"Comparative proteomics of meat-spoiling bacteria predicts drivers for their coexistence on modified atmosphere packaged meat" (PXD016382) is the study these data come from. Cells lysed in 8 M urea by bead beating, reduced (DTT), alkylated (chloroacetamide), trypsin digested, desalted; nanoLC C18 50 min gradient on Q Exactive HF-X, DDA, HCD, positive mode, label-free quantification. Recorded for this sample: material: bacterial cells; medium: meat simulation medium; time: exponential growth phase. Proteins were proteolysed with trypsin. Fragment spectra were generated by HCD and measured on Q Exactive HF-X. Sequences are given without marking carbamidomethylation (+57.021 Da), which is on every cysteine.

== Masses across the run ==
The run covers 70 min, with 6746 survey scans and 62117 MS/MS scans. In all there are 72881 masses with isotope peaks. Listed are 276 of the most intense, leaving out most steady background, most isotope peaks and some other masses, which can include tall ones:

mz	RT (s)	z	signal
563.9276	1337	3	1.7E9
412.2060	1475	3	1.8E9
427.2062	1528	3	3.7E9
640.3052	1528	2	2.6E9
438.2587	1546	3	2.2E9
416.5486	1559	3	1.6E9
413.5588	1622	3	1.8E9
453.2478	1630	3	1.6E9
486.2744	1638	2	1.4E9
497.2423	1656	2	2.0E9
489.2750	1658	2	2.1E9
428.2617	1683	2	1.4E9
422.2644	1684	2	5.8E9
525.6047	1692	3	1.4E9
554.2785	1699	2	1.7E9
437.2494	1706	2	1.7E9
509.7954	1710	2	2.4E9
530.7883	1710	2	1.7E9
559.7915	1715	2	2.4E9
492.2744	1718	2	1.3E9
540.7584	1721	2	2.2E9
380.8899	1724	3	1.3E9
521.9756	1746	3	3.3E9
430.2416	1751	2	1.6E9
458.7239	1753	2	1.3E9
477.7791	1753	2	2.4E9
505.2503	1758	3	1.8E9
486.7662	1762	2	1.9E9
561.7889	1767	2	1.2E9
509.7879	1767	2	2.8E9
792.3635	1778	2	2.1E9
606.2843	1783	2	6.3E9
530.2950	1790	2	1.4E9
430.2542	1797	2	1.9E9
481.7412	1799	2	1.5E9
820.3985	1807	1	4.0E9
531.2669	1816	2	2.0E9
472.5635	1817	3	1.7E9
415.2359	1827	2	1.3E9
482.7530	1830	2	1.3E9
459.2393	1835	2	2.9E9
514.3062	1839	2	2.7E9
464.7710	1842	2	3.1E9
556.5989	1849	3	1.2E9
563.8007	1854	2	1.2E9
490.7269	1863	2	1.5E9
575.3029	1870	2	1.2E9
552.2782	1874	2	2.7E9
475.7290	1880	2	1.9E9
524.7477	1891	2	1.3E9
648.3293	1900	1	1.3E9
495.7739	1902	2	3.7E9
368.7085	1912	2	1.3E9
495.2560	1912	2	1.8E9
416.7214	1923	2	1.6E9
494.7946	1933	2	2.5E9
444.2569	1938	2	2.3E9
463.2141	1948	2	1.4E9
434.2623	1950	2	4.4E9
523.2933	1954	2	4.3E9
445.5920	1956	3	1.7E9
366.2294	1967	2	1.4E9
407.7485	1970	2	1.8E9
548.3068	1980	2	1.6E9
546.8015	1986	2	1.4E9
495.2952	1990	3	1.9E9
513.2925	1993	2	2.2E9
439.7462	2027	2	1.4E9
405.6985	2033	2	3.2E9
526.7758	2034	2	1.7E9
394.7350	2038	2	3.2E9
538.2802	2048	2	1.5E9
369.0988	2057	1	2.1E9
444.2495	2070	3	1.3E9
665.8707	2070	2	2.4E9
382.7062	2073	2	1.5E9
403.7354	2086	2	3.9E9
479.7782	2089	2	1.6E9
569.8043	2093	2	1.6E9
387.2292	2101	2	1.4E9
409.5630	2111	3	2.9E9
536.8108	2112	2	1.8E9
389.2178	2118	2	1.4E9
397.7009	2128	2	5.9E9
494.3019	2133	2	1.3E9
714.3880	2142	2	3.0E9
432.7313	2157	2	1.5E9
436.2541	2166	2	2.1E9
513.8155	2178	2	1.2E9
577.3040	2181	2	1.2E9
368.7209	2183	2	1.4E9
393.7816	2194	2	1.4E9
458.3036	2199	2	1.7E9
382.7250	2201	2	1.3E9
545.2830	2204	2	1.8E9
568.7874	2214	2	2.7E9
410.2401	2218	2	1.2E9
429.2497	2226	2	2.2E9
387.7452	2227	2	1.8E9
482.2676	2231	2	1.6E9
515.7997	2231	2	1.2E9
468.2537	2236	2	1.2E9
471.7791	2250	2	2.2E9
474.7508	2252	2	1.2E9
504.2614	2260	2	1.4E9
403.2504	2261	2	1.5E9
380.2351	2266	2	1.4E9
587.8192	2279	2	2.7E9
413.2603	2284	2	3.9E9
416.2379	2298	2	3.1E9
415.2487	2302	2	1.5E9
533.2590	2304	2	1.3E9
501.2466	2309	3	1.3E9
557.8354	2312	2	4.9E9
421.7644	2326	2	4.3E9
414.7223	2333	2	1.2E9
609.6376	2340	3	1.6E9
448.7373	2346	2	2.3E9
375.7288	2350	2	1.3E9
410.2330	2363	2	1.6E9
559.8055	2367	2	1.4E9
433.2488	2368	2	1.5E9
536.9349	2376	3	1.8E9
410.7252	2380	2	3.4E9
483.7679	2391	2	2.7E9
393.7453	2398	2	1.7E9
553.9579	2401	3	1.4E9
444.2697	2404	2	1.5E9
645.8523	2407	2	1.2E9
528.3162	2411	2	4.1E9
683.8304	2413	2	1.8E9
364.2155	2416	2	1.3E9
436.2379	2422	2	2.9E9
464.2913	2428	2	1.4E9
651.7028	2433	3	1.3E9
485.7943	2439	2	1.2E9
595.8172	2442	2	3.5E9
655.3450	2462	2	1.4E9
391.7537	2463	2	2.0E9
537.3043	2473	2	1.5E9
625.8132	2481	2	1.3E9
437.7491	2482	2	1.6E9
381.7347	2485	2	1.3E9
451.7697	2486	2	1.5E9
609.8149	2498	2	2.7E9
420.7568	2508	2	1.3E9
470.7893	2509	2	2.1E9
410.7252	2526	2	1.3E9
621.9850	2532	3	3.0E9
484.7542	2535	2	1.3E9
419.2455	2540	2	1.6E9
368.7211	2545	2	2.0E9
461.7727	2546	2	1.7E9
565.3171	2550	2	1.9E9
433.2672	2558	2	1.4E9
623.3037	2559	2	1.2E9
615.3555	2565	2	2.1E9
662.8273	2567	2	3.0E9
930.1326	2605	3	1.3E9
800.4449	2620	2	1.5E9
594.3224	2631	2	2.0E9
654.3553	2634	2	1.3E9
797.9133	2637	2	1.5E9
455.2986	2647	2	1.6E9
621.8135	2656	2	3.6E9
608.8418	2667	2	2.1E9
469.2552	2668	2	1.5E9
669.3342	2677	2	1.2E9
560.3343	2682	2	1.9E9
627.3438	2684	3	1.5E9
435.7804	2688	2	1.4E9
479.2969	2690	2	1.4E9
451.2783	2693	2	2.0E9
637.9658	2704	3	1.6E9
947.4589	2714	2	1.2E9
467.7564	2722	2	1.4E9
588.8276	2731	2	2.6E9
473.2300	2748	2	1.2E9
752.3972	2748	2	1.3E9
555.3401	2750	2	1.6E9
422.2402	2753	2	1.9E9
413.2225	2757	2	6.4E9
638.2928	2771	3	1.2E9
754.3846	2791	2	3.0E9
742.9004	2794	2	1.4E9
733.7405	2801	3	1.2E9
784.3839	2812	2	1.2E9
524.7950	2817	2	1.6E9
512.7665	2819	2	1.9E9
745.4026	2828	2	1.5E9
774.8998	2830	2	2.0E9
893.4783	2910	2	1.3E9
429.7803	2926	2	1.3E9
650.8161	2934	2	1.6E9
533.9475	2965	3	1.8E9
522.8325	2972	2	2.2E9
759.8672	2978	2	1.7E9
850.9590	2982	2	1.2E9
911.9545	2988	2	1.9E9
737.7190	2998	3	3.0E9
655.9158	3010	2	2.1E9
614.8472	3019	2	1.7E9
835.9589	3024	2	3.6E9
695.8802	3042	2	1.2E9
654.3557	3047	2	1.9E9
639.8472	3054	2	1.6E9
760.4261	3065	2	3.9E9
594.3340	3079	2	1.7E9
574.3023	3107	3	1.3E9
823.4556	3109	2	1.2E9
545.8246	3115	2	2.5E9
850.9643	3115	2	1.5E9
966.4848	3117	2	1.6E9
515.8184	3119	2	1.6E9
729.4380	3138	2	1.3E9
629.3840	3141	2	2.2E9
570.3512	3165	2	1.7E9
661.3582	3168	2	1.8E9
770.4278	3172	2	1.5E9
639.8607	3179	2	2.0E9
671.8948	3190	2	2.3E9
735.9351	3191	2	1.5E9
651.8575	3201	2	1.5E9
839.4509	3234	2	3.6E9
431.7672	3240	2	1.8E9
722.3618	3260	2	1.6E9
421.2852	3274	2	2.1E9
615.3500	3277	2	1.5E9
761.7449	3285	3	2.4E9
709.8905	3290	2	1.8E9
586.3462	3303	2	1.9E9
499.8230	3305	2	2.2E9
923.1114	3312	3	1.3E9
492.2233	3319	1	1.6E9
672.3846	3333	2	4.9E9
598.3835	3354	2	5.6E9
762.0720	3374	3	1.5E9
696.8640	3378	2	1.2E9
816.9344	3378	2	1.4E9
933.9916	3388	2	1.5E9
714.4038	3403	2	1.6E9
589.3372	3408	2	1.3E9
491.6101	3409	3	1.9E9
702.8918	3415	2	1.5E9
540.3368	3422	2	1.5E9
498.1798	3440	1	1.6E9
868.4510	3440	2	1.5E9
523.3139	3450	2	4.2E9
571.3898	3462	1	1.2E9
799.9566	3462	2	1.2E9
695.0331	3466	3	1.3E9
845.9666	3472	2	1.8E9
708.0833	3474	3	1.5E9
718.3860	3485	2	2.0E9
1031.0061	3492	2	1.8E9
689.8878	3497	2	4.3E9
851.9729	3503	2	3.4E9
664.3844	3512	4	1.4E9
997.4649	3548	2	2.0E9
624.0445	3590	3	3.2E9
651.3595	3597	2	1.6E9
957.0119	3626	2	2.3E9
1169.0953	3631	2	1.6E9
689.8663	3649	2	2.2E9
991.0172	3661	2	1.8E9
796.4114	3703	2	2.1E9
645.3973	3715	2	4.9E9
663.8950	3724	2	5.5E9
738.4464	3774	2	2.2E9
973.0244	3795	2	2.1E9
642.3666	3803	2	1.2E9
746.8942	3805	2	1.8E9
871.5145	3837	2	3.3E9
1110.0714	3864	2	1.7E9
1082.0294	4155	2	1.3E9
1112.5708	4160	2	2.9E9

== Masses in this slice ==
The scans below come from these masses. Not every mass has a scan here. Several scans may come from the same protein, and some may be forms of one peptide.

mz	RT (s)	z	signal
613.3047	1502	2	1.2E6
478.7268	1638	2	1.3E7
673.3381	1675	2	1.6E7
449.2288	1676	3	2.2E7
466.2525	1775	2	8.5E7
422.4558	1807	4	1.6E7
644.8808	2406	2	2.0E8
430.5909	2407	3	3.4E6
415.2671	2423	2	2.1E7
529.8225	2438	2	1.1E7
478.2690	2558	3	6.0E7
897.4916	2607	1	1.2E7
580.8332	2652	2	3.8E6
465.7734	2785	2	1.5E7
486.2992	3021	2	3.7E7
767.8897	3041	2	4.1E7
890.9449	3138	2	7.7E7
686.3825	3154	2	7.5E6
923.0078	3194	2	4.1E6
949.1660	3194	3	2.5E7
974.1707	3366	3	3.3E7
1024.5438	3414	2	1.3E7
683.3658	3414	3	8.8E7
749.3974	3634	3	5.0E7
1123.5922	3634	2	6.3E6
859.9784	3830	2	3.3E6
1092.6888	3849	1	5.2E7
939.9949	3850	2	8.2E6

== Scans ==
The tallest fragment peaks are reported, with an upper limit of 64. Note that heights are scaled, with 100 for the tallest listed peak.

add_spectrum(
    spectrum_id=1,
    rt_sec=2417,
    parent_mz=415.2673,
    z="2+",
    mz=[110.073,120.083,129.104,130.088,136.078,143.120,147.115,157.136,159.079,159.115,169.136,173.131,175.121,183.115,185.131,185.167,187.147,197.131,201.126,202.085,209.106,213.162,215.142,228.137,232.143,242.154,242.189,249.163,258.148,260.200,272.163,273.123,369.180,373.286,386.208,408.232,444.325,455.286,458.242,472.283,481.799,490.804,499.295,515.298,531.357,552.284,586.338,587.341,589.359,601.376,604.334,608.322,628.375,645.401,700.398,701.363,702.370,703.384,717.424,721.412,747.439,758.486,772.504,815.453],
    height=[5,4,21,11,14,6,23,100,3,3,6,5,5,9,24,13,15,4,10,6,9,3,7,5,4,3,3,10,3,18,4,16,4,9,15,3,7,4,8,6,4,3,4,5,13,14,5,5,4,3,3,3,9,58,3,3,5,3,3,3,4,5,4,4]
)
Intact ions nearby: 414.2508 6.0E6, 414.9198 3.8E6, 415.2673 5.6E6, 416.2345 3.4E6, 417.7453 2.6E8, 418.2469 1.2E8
Shortlist:
#1 ALNSALLK: near certain
Peak assignments: 129.104 [y1-H2O] | 130.088 [y1-NH3] | 147.115 [y1] | 157.136 [a2] | 159.079 [int SA] | 185.131 [b2] | 202.085 [int NS] | 228.137 [int LN] | 242.189 [y2-H2O] | 260.200 [y2] | 272.163 [int SAL] | 273.123 [int NSA] | 369.180 [b4-NH3] | 373.286 [y3] | 386.208 [b4] | 444.325 [y4] | 531.357 [y5] | 628.375 [y6-NH3] | 645.401 [y6] | 758.486 [y7]

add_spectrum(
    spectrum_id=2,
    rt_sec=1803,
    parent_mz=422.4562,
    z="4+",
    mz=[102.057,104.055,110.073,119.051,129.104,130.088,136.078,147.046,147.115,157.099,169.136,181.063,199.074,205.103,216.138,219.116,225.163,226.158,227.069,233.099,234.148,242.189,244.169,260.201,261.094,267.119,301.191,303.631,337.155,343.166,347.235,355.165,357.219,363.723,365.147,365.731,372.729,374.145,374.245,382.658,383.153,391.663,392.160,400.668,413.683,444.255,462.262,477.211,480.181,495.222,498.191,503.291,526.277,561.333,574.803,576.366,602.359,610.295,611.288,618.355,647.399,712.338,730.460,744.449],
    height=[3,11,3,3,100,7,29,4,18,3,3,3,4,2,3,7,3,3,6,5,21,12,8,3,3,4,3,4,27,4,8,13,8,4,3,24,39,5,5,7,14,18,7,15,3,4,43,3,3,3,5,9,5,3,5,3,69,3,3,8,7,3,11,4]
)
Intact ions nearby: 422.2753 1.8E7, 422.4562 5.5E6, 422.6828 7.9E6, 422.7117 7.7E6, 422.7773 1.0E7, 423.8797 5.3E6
Shortlist: unknown

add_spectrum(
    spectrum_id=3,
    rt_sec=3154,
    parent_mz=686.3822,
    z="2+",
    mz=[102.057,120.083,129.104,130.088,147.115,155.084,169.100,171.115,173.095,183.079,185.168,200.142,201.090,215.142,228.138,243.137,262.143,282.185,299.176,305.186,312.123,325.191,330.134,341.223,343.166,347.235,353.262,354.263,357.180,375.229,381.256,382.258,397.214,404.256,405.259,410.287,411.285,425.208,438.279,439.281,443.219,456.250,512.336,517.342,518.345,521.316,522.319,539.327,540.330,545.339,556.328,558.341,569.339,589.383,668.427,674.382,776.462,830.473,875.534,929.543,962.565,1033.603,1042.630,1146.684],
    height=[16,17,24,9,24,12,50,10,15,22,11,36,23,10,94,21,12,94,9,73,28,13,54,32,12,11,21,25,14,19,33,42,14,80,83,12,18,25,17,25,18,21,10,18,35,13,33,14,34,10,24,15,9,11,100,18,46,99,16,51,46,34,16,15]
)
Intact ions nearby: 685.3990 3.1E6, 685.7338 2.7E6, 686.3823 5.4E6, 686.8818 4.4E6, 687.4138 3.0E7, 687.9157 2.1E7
Shortlist:
#1 EAELVGVEAVIDK: near certain
Peak assignments: 102.057 [a1] | 129.104 [y1-H2O] | 130.088 [y1-NH3] | 147.115 [y1] | 173.095 [a2] | 183.079 [b2-H2O] | 201.090 [b2] | 262.143 [y2] | 312.123 [b3-H2O] | 330.134 [b3] | 357.180 [int GVEA] | 375.229 [y3] | 425.208 [b4-H2O] | 443.219 [b4] | 545.339 [y5] | 674.382 [y6] | 830.473 [y8] | 929.543 [y9] | 1042.630 [y10]

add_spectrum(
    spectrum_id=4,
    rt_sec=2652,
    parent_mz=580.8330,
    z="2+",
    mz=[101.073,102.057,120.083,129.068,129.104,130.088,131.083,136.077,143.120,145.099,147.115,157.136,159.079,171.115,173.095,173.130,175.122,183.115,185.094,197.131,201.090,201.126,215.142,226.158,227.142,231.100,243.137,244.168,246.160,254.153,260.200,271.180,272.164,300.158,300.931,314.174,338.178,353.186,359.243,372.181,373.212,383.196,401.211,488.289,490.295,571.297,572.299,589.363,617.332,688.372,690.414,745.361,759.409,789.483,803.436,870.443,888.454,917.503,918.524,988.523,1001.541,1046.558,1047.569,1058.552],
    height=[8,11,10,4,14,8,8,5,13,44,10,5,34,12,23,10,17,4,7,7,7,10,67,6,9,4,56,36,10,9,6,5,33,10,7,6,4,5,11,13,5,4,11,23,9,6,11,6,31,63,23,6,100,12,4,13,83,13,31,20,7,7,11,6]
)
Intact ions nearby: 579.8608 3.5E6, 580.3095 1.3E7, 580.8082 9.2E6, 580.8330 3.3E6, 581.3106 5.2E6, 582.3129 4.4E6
Shortlist:
#1 LEEVTVTELK: near certain
Peak assignments: 102.057 [Imm-E] | 129.104 [y1-H2O] | 130.088 [y1-NH3] | 147.115 [y1] | 215.142 [a2] | 243.137 [b2] | 260.200 [y2] | 372.181 [b3] | 490.295 [y4] | 572.299 [b5] | 589.363 [y5] | 690.414 [y6] | 789.483 [y7] | 918.524 [y8] | 1047.569 [y9]
Probably mixed in: TGLEAAEELAR, charge 2, m/z 580.31; its peaks: 159.079 [b2] | 175.122 [y1] | 246.160 [y2] | 272.164 [b3] | 359.243 [y3] | 401.211 [b4] | 488.289 [y4] | 617.332 [y5] | 688.372 [y6] | 759.409 [y7] | 888.454 [y8] | 1001.541 [y9]

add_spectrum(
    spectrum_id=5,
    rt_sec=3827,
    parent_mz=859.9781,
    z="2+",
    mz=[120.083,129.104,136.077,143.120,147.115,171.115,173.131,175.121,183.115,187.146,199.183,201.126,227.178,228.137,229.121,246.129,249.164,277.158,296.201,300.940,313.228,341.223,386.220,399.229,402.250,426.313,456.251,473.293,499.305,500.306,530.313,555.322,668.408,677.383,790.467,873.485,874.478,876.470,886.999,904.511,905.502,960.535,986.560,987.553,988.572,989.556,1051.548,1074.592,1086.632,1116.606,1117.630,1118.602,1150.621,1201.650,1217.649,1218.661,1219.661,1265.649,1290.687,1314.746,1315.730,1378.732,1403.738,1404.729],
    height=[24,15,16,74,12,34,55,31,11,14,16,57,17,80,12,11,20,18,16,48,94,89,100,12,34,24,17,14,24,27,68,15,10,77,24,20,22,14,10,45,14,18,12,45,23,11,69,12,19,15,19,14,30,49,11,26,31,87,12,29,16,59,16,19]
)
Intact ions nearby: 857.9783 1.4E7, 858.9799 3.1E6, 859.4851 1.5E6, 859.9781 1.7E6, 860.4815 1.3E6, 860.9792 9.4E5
Shortlist:
#1 GIGIIDVM[Oxidation]NLFGAGAVR: near certain
Peak assignments: 120.083 [Imm-F] | 143.120 [a2] | 171.115 [b2] | 175.121 [y1] | 199.183 [int II-CO] | 201.126 [int ID-CO] | 227.178 [int II] | 228.137 [b3] | 229.121 [int ID] | 313.228 [a4] | 341.223 [b4] | 399.229 [int GIID] | 402.250 [y4] | 473.293 [y5] | 530.313 [y6] | 668.408 [b7] | 677.383 [y7] | 790.467 [y8] | 904.511 [y9] | 987.553 [y10-CH4SO] | 1051.548 [y10] | 1150.621 [y11] | 1201.650 [y12-CH4SO] | 1265.649 [y12] | 1378.732 [y13]

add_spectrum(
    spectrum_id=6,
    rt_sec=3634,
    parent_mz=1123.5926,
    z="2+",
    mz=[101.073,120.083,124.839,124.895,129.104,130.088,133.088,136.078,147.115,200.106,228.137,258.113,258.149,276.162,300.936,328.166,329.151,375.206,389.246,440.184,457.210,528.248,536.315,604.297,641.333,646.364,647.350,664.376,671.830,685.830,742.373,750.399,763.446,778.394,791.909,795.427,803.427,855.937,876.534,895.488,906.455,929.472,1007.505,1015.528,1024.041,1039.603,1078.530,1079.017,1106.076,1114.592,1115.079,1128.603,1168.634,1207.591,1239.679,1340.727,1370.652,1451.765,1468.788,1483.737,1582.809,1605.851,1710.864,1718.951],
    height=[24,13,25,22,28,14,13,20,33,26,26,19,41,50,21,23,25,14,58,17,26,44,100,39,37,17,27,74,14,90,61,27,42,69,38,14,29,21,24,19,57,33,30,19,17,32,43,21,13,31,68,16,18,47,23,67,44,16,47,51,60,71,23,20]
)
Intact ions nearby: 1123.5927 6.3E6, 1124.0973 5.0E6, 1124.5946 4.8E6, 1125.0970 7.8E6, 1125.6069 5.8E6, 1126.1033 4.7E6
Shortlist:
#1 AQQEALHQTAEYLVQFIEK: near certain
Peak assignments: 101.073 [Imm-Q] | 120.083 [Imm-F] | 129.104 [y1-H2O] | 130.088 [y1-NH3] | 136.078 [Imm-Y] | 147.115 [y1] | 200.106 [b2] | 228.137 [int VQ] | 258.113 [int QE] | 258.149 [y2-H2O] | 276.162 [y2] | 328.166 [b3] | 329.151 [int QEA] | 375.206 [int VQF] | 389.246 [y3] | 440.184 [b4-NH3] | 457.210 [b4] | 528.248 [b5] | 536.315 [y4] | 604.297 [b11++] | 641.333 [b6] | 646.364 [y5-H2O] | 647.350 [y5-NH3] | 664.376 [y5] | 685.830 [b12++] | 742.373 [b13++] | 750.399 [a7] | 763.446 [y6] | 778.394 [b7] | 791.909 [b14++] | 803.427 [y13++] | 855.937 [b15++] | 876.534 [y7] | 895.488 [y15++] | 906.455 [b8] | 929.472 [b16++] | 1007.505 [b9] | 1015.528 [y17-NH3++] | 1024.041 [y17++] | 1039.603 [y8] | 1114.592 [prec-H2O++] | 1115.079 [prec-NH3++] | 1168.634 [y9] | 1207.591 [b11] | 1239.679 [y10] | 1340.727 [y11] | 1370.652 [b12] | 1451.765 [y12-NH3] | 1468.788 [y12] | 1483.737 [b13] | 1582.809 [b14] | 1605.851 [y13] | 1710.864 [b15]

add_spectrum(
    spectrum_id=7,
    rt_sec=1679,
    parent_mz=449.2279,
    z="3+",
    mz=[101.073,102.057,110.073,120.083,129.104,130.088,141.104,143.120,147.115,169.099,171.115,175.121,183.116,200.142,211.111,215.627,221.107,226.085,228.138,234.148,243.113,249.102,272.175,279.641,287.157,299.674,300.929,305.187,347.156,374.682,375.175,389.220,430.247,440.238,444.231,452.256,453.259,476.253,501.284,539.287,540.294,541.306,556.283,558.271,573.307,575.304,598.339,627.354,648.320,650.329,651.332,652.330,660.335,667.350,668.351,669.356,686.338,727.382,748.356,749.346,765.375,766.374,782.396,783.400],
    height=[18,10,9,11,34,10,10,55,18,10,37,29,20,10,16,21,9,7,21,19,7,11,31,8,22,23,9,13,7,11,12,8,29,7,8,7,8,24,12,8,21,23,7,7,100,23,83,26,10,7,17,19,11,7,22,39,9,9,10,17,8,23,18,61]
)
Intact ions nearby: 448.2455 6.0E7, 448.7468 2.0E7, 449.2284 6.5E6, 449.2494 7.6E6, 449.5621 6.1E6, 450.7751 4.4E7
Shortlist:
#1 KWENQSPSVDR: near certain
Peak assignments: 101.073 [Imm-Q] | 102.057 [Imm-E] | 175.121 [y1] | 279.641 [b4++] | 287.157 [y5++] | 389.220 [y3] | 444.231 [b3] | 476.253 [y4] | 556.283 [y5-NH3] | 558.271 [b4] | 573.307 [y5] | 660.335 [y6] | 686.338 [b5]
Probably mixed in: LNQSFASK, charge 2, m/z 447.74; its peaks: 147.115 [y1] | 228.138 [b2] | 234.148 [y2] | 305.187 [y3] | 452.256 [y4] | 539.287 [y5] | 667.350 [y6]

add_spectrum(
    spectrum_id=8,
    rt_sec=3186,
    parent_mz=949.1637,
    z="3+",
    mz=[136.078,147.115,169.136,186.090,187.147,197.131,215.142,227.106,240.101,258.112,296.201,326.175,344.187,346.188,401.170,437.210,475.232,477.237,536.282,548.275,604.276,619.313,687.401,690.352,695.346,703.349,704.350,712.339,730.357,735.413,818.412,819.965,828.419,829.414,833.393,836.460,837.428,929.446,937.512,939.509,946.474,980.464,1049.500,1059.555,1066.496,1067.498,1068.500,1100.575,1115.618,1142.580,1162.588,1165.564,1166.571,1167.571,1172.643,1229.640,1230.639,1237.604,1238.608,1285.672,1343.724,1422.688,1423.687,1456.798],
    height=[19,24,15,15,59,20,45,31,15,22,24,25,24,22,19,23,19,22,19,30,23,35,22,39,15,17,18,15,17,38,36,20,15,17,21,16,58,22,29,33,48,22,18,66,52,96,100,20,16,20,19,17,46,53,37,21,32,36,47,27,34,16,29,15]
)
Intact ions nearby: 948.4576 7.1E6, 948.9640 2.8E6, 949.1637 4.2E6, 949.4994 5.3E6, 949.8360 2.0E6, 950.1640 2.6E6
Shortlist:
#1 GDDLIVSHGNGPQVGNLLLQQAAANSEK: very likely
Peak assignments: 147.115 [y1] | 401.170 [b4] | 477.237 [y4] | 548.275 [y5] | 619.313 [y6] | 690.352 [y7] | 695.346 [b14++] | 818.412 [y8] | 828.419 [b17-H2O++] | 837.428 [b17++] | 929.446 [y9-NH3] | 946.474 [y9] | 1059.555 [y10] | 1172.643 [y11] | 1285.672 [b26++] | 1456.798 [y14]

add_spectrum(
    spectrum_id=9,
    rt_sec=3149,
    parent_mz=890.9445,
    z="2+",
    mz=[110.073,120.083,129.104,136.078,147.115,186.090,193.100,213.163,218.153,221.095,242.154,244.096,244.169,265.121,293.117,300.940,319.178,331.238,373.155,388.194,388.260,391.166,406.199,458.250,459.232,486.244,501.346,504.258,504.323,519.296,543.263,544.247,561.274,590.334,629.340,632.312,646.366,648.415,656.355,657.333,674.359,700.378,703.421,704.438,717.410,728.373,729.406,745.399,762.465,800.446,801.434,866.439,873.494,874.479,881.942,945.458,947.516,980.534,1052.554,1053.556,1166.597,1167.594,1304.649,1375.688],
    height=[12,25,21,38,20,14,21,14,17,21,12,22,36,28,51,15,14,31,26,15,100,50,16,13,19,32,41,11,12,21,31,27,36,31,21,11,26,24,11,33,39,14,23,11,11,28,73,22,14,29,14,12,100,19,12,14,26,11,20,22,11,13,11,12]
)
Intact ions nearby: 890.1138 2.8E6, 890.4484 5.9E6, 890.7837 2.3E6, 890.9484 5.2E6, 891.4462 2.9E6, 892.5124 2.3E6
Shortlist:
#1 EYIADNQFAPGSMLPK: near certain
Peak assignments: 120.083 [Imm-F] | 129.104 [y1-H2O] | 136.078 [Imm-Y] | 147.115 [y1] | 244.169 [y2] | 265.121 [a2] | 293.117 [b2] | 388.194 [b3-H2O] | 406.199 [b3] | 459.232 [b4-H2O] | 486.244 [int PGSML] | 729.406 [y7] | 800.446 [y8] | 881.942 [prec-H2O++] | 947.516 [y9] | 1304.649 [y12] | 1375.688 [y13]
Probably mixed in: GYIQTLQHAM[Oxidation]NDLNYGEIATVSGR, charge 3, m/z 889.78; its peaks: 221.095 [b2] | 319.178 [y3] | 519.296 [y5] | 590.334 [y6] | 703.421 [y7] | 1052.554 [y10] | 1166.597 [y11]

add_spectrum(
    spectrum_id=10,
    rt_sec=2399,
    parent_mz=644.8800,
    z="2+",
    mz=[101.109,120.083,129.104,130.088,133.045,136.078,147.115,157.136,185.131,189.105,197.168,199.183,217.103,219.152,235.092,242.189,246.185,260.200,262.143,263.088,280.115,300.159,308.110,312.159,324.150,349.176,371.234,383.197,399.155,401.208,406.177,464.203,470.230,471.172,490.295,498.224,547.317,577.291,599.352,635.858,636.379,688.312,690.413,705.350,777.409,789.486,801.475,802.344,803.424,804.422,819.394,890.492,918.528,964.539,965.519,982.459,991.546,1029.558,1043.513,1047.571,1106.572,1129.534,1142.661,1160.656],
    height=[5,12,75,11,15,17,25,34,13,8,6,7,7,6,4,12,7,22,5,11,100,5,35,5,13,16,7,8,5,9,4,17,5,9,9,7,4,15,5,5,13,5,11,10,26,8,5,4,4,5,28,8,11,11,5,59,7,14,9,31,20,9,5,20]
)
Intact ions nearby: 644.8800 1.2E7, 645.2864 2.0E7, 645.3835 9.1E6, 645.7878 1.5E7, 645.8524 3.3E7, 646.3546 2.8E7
Relative to scan 4, the neutral mass is about 128.09 Da heavier. Shared peaks include that scan's y1, y2, y4, y6, y7, y8 and y9. Moved by the same mass: that scan's b2 to 371.234 (b3 here).
Shortlist:
#1 KLEEVTVTELK: near certain
Peak assignments: 101.109 [a1] | 129.104 [y1-H2O] | 130.088 [y1-NH3] | 147.115 [y1] | 242.189 [b2] | 260.200 [y2] | 371.234 [b3] | 490.295 [y4] | 599.352 [b5] | 690.413 [y6] | 789.486 [y7] | 918.528 [y8] | 1029.558 [b9] | 1047.571 [y9] | 1160.656 [y10]
Probably mixed in: CFYNQLDSDK, charge 2, m/z 645.29; its peaks: 262.143 [y2] | 308.110 [b2] | 349.176 [y3] | 464.203 [y4] | 577.291 [y5] | 705.350 [y6] | 819.394 [y7] | 982.459 [y8] | 1129.534 [y9]

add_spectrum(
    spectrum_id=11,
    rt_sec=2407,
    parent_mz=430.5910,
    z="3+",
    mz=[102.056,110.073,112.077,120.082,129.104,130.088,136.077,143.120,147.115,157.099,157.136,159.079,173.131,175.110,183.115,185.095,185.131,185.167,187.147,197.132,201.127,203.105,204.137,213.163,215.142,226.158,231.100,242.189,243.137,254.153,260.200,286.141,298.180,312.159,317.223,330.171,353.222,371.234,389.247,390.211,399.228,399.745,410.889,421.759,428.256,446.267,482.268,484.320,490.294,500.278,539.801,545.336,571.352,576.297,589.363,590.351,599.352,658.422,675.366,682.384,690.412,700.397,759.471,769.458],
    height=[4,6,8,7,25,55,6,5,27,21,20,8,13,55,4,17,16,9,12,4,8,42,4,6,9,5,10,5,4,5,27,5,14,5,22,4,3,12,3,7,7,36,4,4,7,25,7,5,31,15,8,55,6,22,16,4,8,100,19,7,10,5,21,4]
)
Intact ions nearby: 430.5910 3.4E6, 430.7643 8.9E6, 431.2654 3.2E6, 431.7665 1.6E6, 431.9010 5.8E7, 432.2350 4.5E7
Shortlist:
#1 KLEEVTVTELK as its M+1 isotope: near certain
Peak assignments: 102.056 [Imm-E] | 129.104 [y1-H2O] | 130.088 [y1-NH3] | 147.115 [y1] | 242.189 [b2] | 260.200 [y2] | 312.159 [int EVT-H2O] | 330.171 [int EVT] | 353.222 [b3-H2O] | 371.234 [b3] | 389.247 [y3] | 482.268 [b4-H2O] | 490.294 [y4] | 500.278 [b4] | 571.352 [y5-H2O] | 589.363 [y5] | 599.352 [b5] | 682.384 [b6-H2O] | 690.412 [y6] | 700.397 [b6]

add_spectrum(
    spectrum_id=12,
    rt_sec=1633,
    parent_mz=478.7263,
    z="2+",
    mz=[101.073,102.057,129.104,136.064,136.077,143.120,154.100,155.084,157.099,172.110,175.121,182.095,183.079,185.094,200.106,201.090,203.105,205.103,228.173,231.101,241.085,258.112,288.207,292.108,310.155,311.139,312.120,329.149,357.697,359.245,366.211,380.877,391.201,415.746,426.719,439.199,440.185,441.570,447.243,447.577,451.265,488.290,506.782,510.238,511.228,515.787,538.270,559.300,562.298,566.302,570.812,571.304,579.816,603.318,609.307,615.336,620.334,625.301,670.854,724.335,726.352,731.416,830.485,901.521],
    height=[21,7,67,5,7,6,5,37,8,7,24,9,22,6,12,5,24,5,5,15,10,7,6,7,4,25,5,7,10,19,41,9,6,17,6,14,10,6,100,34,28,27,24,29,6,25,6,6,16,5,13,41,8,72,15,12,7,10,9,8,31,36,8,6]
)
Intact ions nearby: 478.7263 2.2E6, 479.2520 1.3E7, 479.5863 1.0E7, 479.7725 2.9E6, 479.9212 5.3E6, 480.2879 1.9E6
Shortlist:
#1 TETSFSER: very likely
Peak assignments: 102.057 [Imm-E] | 175.121 [y1] | 203.105 [a2] | 231.101 [b2] | 391.201 [y3] | 538.270 [y4] | 625.301 [y5] | 726.352 [y6]

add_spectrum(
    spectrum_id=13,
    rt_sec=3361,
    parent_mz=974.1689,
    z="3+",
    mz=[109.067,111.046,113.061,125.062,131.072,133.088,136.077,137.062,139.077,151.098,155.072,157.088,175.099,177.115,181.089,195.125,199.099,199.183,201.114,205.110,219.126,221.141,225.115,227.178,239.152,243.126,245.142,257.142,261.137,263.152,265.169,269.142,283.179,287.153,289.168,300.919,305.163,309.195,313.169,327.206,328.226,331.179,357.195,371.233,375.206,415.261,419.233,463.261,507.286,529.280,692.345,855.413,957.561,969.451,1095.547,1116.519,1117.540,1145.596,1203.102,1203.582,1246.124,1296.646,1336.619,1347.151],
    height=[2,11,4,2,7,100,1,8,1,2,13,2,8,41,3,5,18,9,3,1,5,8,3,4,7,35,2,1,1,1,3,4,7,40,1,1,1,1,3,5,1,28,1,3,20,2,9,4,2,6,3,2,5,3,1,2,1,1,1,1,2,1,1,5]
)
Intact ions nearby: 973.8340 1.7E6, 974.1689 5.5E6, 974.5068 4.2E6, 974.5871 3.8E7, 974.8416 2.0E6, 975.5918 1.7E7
Shortlist:
#1 LITTSDVSRPGLELTGYFNYYPQER as its M+1 isotope: very likely
Peak assignments: 136.077 [Imm-Y] | 199.183 [a2] | 227.178 [b2] | 328.226 [b3] | 529.280 [y4] | 692.345 [y5] | 855.413 [y6] | 969.451 [y7] | 1095.547 [y18++] | 1116.519 [y8] | 1246.124 [y21++] | 1296.646 [y22++] | 1336.619 [y10] | 1347.151 [y23++]

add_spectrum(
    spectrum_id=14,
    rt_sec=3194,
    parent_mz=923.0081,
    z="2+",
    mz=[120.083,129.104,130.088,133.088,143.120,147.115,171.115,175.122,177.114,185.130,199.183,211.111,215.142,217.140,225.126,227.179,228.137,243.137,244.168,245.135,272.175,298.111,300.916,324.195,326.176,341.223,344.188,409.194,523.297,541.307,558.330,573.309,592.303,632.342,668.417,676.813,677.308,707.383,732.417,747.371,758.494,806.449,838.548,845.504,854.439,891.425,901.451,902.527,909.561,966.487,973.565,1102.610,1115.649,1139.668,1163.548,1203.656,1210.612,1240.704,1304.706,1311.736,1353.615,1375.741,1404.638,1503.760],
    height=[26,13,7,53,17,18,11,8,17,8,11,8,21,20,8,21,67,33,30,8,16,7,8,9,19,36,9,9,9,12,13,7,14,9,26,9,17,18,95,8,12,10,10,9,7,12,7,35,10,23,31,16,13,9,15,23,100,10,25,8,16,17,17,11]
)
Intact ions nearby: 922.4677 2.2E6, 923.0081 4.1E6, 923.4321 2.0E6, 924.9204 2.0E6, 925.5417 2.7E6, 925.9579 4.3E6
Shortlist:
#1 ELVQATTEAGIPLIM[Oxidation]SR: near certain
Peak assignments: 175.122 [y1] | 215.142 [a2] | 225.126 [b2-H2O] | 243.137 [b2] | 324.195 [b3-H2O] | 341.223 [int LVQ] | 409.194 [y3] | 523.297 [b5-H2O] | 541.307 [b5] | 668.417 [y6-CH4SO] | 732.417 [y6] | 845.504 [y7] | 854.439 [b8-H2O] | 902.527 [y8] | 909.561 [y9-CH4SO] | 973.565 [y9] | 1102.610 [y10] | 1203.656 [y11] | 1240.704 [y12-CH4SO] | 1304.706 [y12] | 1375.741 [y13]

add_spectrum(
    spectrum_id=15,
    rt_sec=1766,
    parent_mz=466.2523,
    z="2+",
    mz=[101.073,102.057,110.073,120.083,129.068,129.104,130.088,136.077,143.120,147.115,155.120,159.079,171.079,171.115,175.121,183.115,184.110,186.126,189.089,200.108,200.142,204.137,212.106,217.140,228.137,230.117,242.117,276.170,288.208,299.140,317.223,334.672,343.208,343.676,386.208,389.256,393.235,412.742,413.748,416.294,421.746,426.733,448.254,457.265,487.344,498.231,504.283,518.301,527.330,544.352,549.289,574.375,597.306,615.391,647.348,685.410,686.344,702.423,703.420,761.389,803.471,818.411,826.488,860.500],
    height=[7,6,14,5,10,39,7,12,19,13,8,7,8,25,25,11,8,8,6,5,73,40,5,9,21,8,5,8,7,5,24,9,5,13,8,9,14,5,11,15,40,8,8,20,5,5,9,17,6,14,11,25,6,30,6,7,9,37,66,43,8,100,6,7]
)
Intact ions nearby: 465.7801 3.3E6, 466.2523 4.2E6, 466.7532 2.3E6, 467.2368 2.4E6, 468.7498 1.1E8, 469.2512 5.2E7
Shortlist:
#1 LGGGEEITR: near certain
Peak assignments: 102.057 [Imm-E] | 143.120 [a2] | 171.115 [b2] | 175.121 [y1] | 200.142 [a3] | 228.137 [b3] | 276.170 [y2] | 389.256 [y3] | 518.301 [y4] | 647.348 [y5] | 761.389 [y7] | 818.411 [y8]

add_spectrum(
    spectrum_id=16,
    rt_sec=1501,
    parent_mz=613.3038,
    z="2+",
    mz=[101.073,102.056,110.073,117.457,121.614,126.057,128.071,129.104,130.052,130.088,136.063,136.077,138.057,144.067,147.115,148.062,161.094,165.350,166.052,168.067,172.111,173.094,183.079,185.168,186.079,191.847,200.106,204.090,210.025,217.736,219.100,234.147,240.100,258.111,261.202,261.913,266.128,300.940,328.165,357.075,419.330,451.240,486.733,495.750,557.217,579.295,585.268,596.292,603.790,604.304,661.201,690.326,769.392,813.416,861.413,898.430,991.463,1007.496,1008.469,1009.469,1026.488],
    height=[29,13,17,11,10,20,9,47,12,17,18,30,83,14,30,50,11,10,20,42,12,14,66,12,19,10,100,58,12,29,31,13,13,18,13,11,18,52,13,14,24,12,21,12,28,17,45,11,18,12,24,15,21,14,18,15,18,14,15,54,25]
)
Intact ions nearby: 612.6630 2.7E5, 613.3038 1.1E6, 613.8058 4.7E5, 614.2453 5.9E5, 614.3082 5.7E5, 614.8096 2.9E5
Relative to scan 6, this peptide measures about 1020.58 Da lighter. The peaks in common include scan 6's b2, b3 and b9. Moved by the same mass: scan 6's y10 to 219.100 (y2 here), y13 to 585.268 (y5 here).
Shortlist:
#1 AQQEALHQTAE: near certain
Peak assignments: 101.073 [Imm-Q] | 102.056 [Imm-E] | 110.073 [Imm-H] | 130.052 [y1-H2O] | 148.062 [y1] | 172.111 [a2] | 183.079 [b2-NH3] | 200.106 [b2] | 219.100 [y2] | 328.165 [b3] | 585.268 [y5] | 604.304 [prec-H2O++] | 769.392 [y7] | 898.430 [y8] | 1007.496 [b9] | 1008.469 [y9-H2O] | 1009.469 [y9-NH3] | 1026.488 [y9]

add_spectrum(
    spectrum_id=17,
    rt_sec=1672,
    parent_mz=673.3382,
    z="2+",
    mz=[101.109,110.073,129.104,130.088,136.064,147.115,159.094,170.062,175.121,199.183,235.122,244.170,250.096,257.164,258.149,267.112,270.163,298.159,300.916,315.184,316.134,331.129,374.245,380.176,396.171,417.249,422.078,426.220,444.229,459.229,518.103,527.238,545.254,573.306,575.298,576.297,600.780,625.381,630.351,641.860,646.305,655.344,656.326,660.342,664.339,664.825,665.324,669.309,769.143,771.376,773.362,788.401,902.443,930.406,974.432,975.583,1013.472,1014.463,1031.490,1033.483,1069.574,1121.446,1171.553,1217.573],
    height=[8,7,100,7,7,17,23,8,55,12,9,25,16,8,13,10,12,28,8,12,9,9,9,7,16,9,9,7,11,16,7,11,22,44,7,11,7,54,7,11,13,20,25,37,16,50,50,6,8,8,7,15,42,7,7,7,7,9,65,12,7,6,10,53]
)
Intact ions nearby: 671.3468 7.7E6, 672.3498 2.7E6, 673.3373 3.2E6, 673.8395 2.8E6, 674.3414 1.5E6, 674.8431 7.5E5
Same neutral mass as scan 7, at another charge and at about the same time. Recurring here: scan 7's b3, y1, y5 and y6.
Shortlist:
#1 KWENQSPSVDR: near certain
Peak assignments: 101.109 [a1] | 159.094 [Imm-W] | 175.121 [y1] | 298.159 [b2-NH3] | 315.184 [b2] | 316.134 [int WE] | 426.220 [b3-H2O] | 444.229 [b3] | 459.229 [y4-NH3] | 573.306 [y5] | 600.780 [y10-NH3++] | 660.342 [y6] | 664.339 [prec-H2O++] | 664.825 [prec-NH3++] | 665.324 [prec-NH3++ iso1] | 669.309 [b5-NH3] | 771.376 [y7-NH3] | 773.362 [b6] | 788.401 [y7] | 902.443 [y8] | 1013.472 [y9-H2O] | 1014.463 [y9-NH3] | 1031.490 [y9] | 1171.553 [b10] | 1217.573 [y10]

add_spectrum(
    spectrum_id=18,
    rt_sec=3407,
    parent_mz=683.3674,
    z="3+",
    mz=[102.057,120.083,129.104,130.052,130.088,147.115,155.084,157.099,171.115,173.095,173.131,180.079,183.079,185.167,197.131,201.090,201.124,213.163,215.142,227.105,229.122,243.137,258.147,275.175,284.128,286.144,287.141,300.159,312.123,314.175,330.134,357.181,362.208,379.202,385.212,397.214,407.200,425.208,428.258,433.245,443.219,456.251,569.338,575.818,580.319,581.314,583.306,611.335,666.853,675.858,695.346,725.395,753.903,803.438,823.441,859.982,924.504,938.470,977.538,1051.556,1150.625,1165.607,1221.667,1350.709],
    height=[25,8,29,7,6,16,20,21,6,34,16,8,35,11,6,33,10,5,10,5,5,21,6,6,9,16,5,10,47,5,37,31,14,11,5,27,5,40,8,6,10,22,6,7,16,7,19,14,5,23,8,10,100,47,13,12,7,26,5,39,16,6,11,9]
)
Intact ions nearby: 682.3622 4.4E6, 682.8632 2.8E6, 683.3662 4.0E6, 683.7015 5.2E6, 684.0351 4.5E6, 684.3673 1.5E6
Compared with scan 3, this peptide measures about 676.33 Da heavier. Shared peaks include scan 3's b2, b3, b4 and y1. Shifted by that mass: scan 3's y2 to 938.470 (y8 here), y3 to 1051.556 (y9 here), y5 to 1221.667 (y11 here), y6 to 1350.709 (y12 here).
Shortlist:
#1 EAELVGVEAVIDKDFASQK: near certain
Peak assignments: 102.057 [a1] | 120.083 [Imm-F] | 129.104 [y1-H2O] | 130.088 [y1-NH3] | 147.115 [y1] | 157.099 [int VG] | 171.115 [int AV] | 173.095 [a2] | 183.079 [b2-H2O] | 185.167 [int LV-CO] | 201.090 [b2] | 201.124 [int VE-CO] | 213.163 [int LV] | 215.142 [int EL-CO] | 229.122 [int VE] | 243.137 [int EL] | 258.147 [y2-NH3] | 275.175 [y2] | 286.144 [int GVE] | 287.141 [int ASQ] | 300.159 [int VEA] | 312.123 [b3-H2O] | 314.175 [int AEL] | 330.134 [b3] | 357.181 [int GVEA] | 362.208 [y3] | 385.212 [int VGVE] | 425.208 [b4-H2O] | 433.245 [y4] | 443.219 [b4] | 575.818 [y10++] | 580.319 [y5] | 611.335 [y11++] | 666.853 [y12-H2O++] | 675.858 [y12++] | 695.346 [y6] | 725.395 [y13++] | 753.903 [y14++] | 803.438 [y15++] | 823.441 [y7] | 859.982 [y16++] | 924.504 [y17++] | 938.470 [y8] | 1051.556 [y9] | 1150.625 [y10] | 1221.667 [y11] | 1350.709 [y12]

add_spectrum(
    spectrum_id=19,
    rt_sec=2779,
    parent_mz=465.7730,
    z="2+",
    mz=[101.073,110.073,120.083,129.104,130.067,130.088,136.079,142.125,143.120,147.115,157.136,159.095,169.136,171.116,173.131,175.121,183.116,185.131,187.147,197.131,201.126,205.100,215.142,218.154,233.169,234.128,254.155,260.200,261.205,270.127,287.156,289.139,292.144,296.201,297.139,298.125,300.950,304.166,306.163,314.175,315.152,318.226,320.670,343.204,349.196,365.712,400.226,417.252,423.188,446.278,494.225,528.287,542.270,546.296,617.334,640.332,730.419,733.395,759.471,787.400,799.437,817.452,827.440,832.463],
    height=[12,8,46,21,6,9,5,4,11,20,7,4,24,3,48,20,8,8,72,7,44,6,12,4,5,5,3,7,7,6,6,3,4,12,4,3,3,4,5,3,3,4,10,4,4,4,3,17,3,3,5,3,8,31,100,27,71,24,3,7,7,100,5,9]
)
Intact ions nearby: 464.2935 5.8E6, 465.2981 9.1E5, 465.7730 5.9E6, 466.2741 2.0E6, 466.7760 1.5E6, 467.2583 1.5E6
Shortlist:
#1 ISIAELER: near certain
Peak assignments: 157.136 [int IA-CO] | 173.131 [a2] | 175.121 [y1] | 183.116 [b2-H2O] | 185.131 [int IA] | 201.126 [b2] | 296.201 [b3-H2O] | 304.166 [y2] | 314.175 [int IAE] | 365.712 [y6++] | 400.226 [y3-NH3] | 417.252 [y3] | 528.287 [y4-H2O] | 546.296 [y4] | 617.334 [y5] | 730.419 [y6] | 799.437 [y7-H2O] | 817.452 [y7]

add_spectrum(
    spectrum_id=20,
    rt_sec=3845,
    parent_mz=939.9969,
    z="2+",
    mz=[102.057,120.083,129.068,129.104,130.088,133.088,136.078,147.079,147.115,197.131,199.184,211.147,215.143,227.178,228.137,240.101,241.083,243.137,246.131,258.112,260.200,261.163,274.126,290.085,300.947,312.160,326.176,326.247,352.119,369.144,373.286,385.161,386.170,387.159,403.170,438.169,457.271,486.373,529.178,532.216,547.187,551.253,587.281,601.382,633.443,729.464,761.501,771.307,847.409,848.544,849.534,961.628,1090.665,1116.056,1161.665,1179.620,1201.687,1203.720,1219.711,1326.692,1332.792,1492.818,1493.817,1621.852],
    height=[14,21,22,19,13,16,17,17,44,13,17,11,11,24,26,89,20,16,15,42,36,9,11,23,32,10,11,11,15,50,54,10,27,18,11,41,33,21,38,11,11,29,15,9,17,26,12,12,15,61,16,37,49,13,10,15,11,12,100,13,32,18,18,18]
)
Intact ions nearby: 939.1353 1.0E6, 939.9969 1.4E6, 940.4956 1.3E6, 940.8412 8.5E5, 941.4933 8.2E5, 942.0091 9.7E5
Shortlist:
#1 EQECIEELSQFILLK: near certain
Peak assignments: 102.057 [a1] | 120.083 [Imm-F] | 129.104 [y1-H2O] | 130.088 [y1-NH3] | 147.115 [y1] | 199.184 [int IL-CO] | 215.143 [int IE-CO] | 227.178 [int IL] | 240.101 [b2-H2O] | 241.083 [b2-NH3] | 243.137 [int IE] | 246.131 [int CI-CO] | 258.112 [b2] | 260.200 [y2] | 261.163 [int FI] | 274.126 [int CI] | 290.085 [int EC] | 369.144 [b3-H2O] | 373.286 [y3] | 385.161 [int ECI-H2O] | 387.159 [b3] | 403.170 [int ECI] | 486.373 [y4] | 529.178 [b4-H2O] | 532.216 [int ECIE] | 547.187 [b4] | 633.443 [y5] | 761.501 [y6] | 771.307 [b6-H2O] | 848.544 [y7] | 961.628 [y8] | 1090.665 [y9] | 1219.711 [y10] | 1332.792 [y11] | 1492.818 [y12] | 1493.817 [y12 iso1]

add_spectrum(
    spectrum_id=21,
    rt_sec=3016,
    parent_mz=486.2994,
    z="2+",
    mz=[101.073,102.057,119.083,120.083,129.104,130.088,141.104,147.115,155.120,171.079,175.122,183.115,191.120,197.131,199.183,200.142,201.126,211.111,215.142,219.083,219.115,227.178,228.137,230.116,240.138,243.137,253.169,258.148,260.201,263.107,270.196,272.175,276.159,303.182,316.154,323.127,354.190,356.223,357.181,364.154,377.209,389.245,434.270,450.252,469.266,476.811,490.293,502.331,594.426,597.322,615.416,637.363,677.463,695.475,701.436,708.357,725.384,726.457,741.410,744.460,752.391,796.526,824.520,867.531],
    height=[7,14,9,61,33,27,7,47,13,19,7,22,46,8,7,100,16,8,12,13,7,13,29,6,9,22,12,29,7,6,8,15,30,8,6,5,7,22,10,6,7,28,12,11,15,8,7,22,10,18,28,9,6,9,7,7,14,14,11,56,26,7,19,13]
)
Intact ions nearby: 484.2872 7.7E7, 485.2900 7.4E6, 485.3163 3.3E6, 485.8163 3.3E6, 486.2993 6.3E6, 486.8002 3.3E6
Shortlist:
#1 NLEILIEK: near certain
Peak assignments: 102.057 [Imm-E] | 129.104 [y1-H2O] | 130.088 [y1-NH3] | 147.115 [y1] | 200.142 [a2] | 211.111 [b2-NH3] | 228.137 [b2] | 258.148 [y2-H2O] | 276.159 [y2] | 356.223 [int LEI] | 357.181 [b3] | 389.245 [y3] | 502.331 [y4] | 615.416 [y5] | 744.460 [y6]

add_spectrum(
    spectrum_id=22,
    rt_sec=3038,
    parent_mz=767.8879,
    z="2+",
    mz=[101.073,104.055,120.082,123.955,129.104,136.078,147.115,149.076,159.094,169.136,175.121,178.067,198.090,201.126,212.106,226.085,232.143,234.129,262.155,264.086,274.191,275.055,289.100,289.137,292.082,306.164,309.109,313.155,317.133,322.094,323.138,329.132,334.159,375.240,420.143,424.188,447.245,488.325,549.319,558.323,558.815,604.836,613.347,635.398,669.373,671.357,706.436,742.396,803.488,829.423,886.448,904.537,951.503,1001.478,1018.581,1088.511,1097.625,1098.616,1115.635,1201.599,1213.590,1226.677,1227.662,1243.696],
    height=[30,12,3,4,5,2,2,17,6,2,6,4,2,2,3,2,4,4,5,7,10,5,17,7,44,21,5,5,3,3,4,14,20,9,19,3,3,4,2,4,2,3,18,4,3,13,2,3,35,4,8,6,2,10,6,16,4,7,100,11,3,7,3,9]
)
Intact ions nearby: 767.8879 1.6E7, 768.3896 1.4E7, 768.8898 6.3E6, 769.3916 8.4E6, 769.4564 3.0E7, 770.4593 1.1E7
Shortlist:
#1 MCQPNTPAFILSR: near certain
Peak assignments: 101.073 [Imm-Q] | 104.055 [Imm-M] | 120.082 [Imm-F] | 175.121 [y1] | 201.126 [int LS] | 212.106 [int PN] | 262.155 [y2] | 264.086 [a2] | 289.100 [int CQ] | 292.082 [b2] | 313.155 [int PNT] | 375.240 [y3] | 420.143 [b3] | 488.325 [y4] | 549.319 [y10-H2O++] | 558.323 [y10++] | 613.347 [y11-H2O++] | 635.398 [y5] | 706.436 [y6] | 803.488 [y7] | 904.537 [y8] | 1018.581 [y9] | 1097.625 [y10-H2O] | 1098.616 [y10-NH3] | 1115.635 [y10] | 1226.677 [y11-NH3] | 1243.696 [y11]

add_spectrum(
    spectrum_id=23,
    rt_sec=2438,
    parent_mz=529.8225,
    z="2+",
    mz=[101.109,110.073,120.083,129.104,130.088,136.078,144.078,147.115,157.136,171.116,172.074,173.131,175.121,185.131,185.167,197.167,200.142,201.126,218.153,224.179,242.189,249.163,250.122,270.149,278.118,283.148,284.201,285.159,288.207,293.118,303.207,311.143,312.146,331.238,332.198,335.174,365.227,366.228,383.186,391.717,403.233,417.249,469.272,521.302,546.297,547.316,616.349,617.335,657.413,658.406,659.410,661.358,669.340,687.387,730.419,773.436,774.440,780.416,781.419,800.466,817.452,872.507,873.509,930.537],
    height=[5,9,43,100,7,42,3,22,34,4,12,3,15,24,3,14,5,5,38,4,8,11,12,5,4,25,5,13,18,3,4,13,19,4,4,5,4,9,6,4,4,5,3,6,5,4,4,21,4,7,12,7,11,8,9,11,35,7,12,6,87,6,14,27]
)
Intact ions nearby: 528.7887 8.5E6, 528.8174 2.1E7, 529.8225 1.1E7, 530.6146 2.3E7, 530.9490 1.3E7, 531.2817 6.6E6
Against scan 19, the neutral mass is about 128.10 Da heavier. Recurring here: that scan's y1, y3, y4, y5, y6 and y7.
Shortlist:
#1 KISIAELER: near certain
Peak assignments: 101.109 [a1] | 175.121 [y1] | 224.179 [b2-H2O] | 242.189 [b2] | 417.249 [y3] | 521.302 [prec-NH3++] | 546.297 [y4] | 617.335 [y5] | 730.419 [y6] | 817.452 [y7] | 930.537 [y8]

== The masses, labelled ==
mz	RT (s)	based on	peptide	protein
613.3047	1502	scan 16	AQQEALHQTAE	arcC
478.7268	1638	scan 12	TETSFSER	hprK
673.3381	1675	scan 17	KWENQSPSVDR	XRE family transcriptional regulator (A0A2R8A411)
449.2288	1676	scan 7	KWENQSPSVDR	XRE family transcriptional regulator (A0A2R8A411)
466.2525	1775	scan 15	LGGGEEITR	hprK
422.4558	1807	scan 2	unknown	-
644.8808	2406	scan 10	KLEEVTVTELK	arcC
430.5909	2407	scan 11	KLEEVTVTELK as its M+1 isotope	arcC
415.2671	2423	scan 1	ALNSALLK	arcC
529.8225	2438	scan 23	KISIAELER	XRE family transcriptional regulator (A0A2R8A411)
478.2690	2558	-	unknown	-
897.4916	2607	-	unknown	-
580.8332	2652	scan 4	LEEVTVTELK	arcC
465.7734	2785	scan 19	ISIAELER	XRE family transcriptional regulator (A0A2R8A411)
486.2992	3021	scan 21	NLEILIEK	hprK
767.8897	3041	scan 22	MCQPNTPAFILSR	hprK
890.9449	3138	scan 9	EYIADNQFAPGSMLPK	arcC
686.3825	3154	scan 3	EAELVGVEAVIDK	arcC
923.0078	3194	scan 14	ELVQATTEAGIPLIM[Oxidation]SR	hprK
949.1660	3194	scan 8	GDDLIVSHGNGPQVGNLLLQQAAANSEK	arcC
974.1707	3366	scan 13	LITTSDVSRPGLELTGYFNYYPQER as its M+1 isotope	hprK
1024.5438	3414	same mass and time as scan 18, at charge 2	EAELVGVEAVIDKDFASQK	arcC
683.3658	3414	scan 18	EAELVGVEAVIDKDFASQK	arcC
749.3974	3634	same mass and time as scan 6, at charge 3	AQQEALHQTAEYLVQFIEK	arcC
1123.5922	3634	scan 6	AQQEALHQTAEYLVQFIEK	arcC
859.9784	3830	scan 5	GIGIIDVM[Oxidation]NLFGAGAVR	hprK
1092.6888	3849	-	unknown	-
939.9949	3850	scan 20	EQECIEELSQFILLK	XRE family transcriptional regulator (A0A2R8A411)

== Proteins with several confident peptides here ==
- Scans 1, 3, 4, 6, 8, 9, 10, 11, 16 and 18: 9 peptides of Carbamate kinase (arcC, A0AAW8RBD1). These scans cover residues 24-70, 94-101, 201-219 and 249-275 of its 314 residues.
- Scans 5, 12, 13, 14, 15, 21 and 22: 7 peptides of HPr kinase/phosphorylase (hprK, A0AAW8RBD6). These scans cover residues 28-52, 59-66, 79-91, 98-114, 206-222, 245-253 and 299-306 of its 311 residues.
- Scans 7, 17, 19, 20 and 23: 4 peptides of XRE family transcriptional regulator (CKN69_05220, A0A2R8A411). These scans cover residues 15-23, 34-44 and 70-84 of its 116 residues.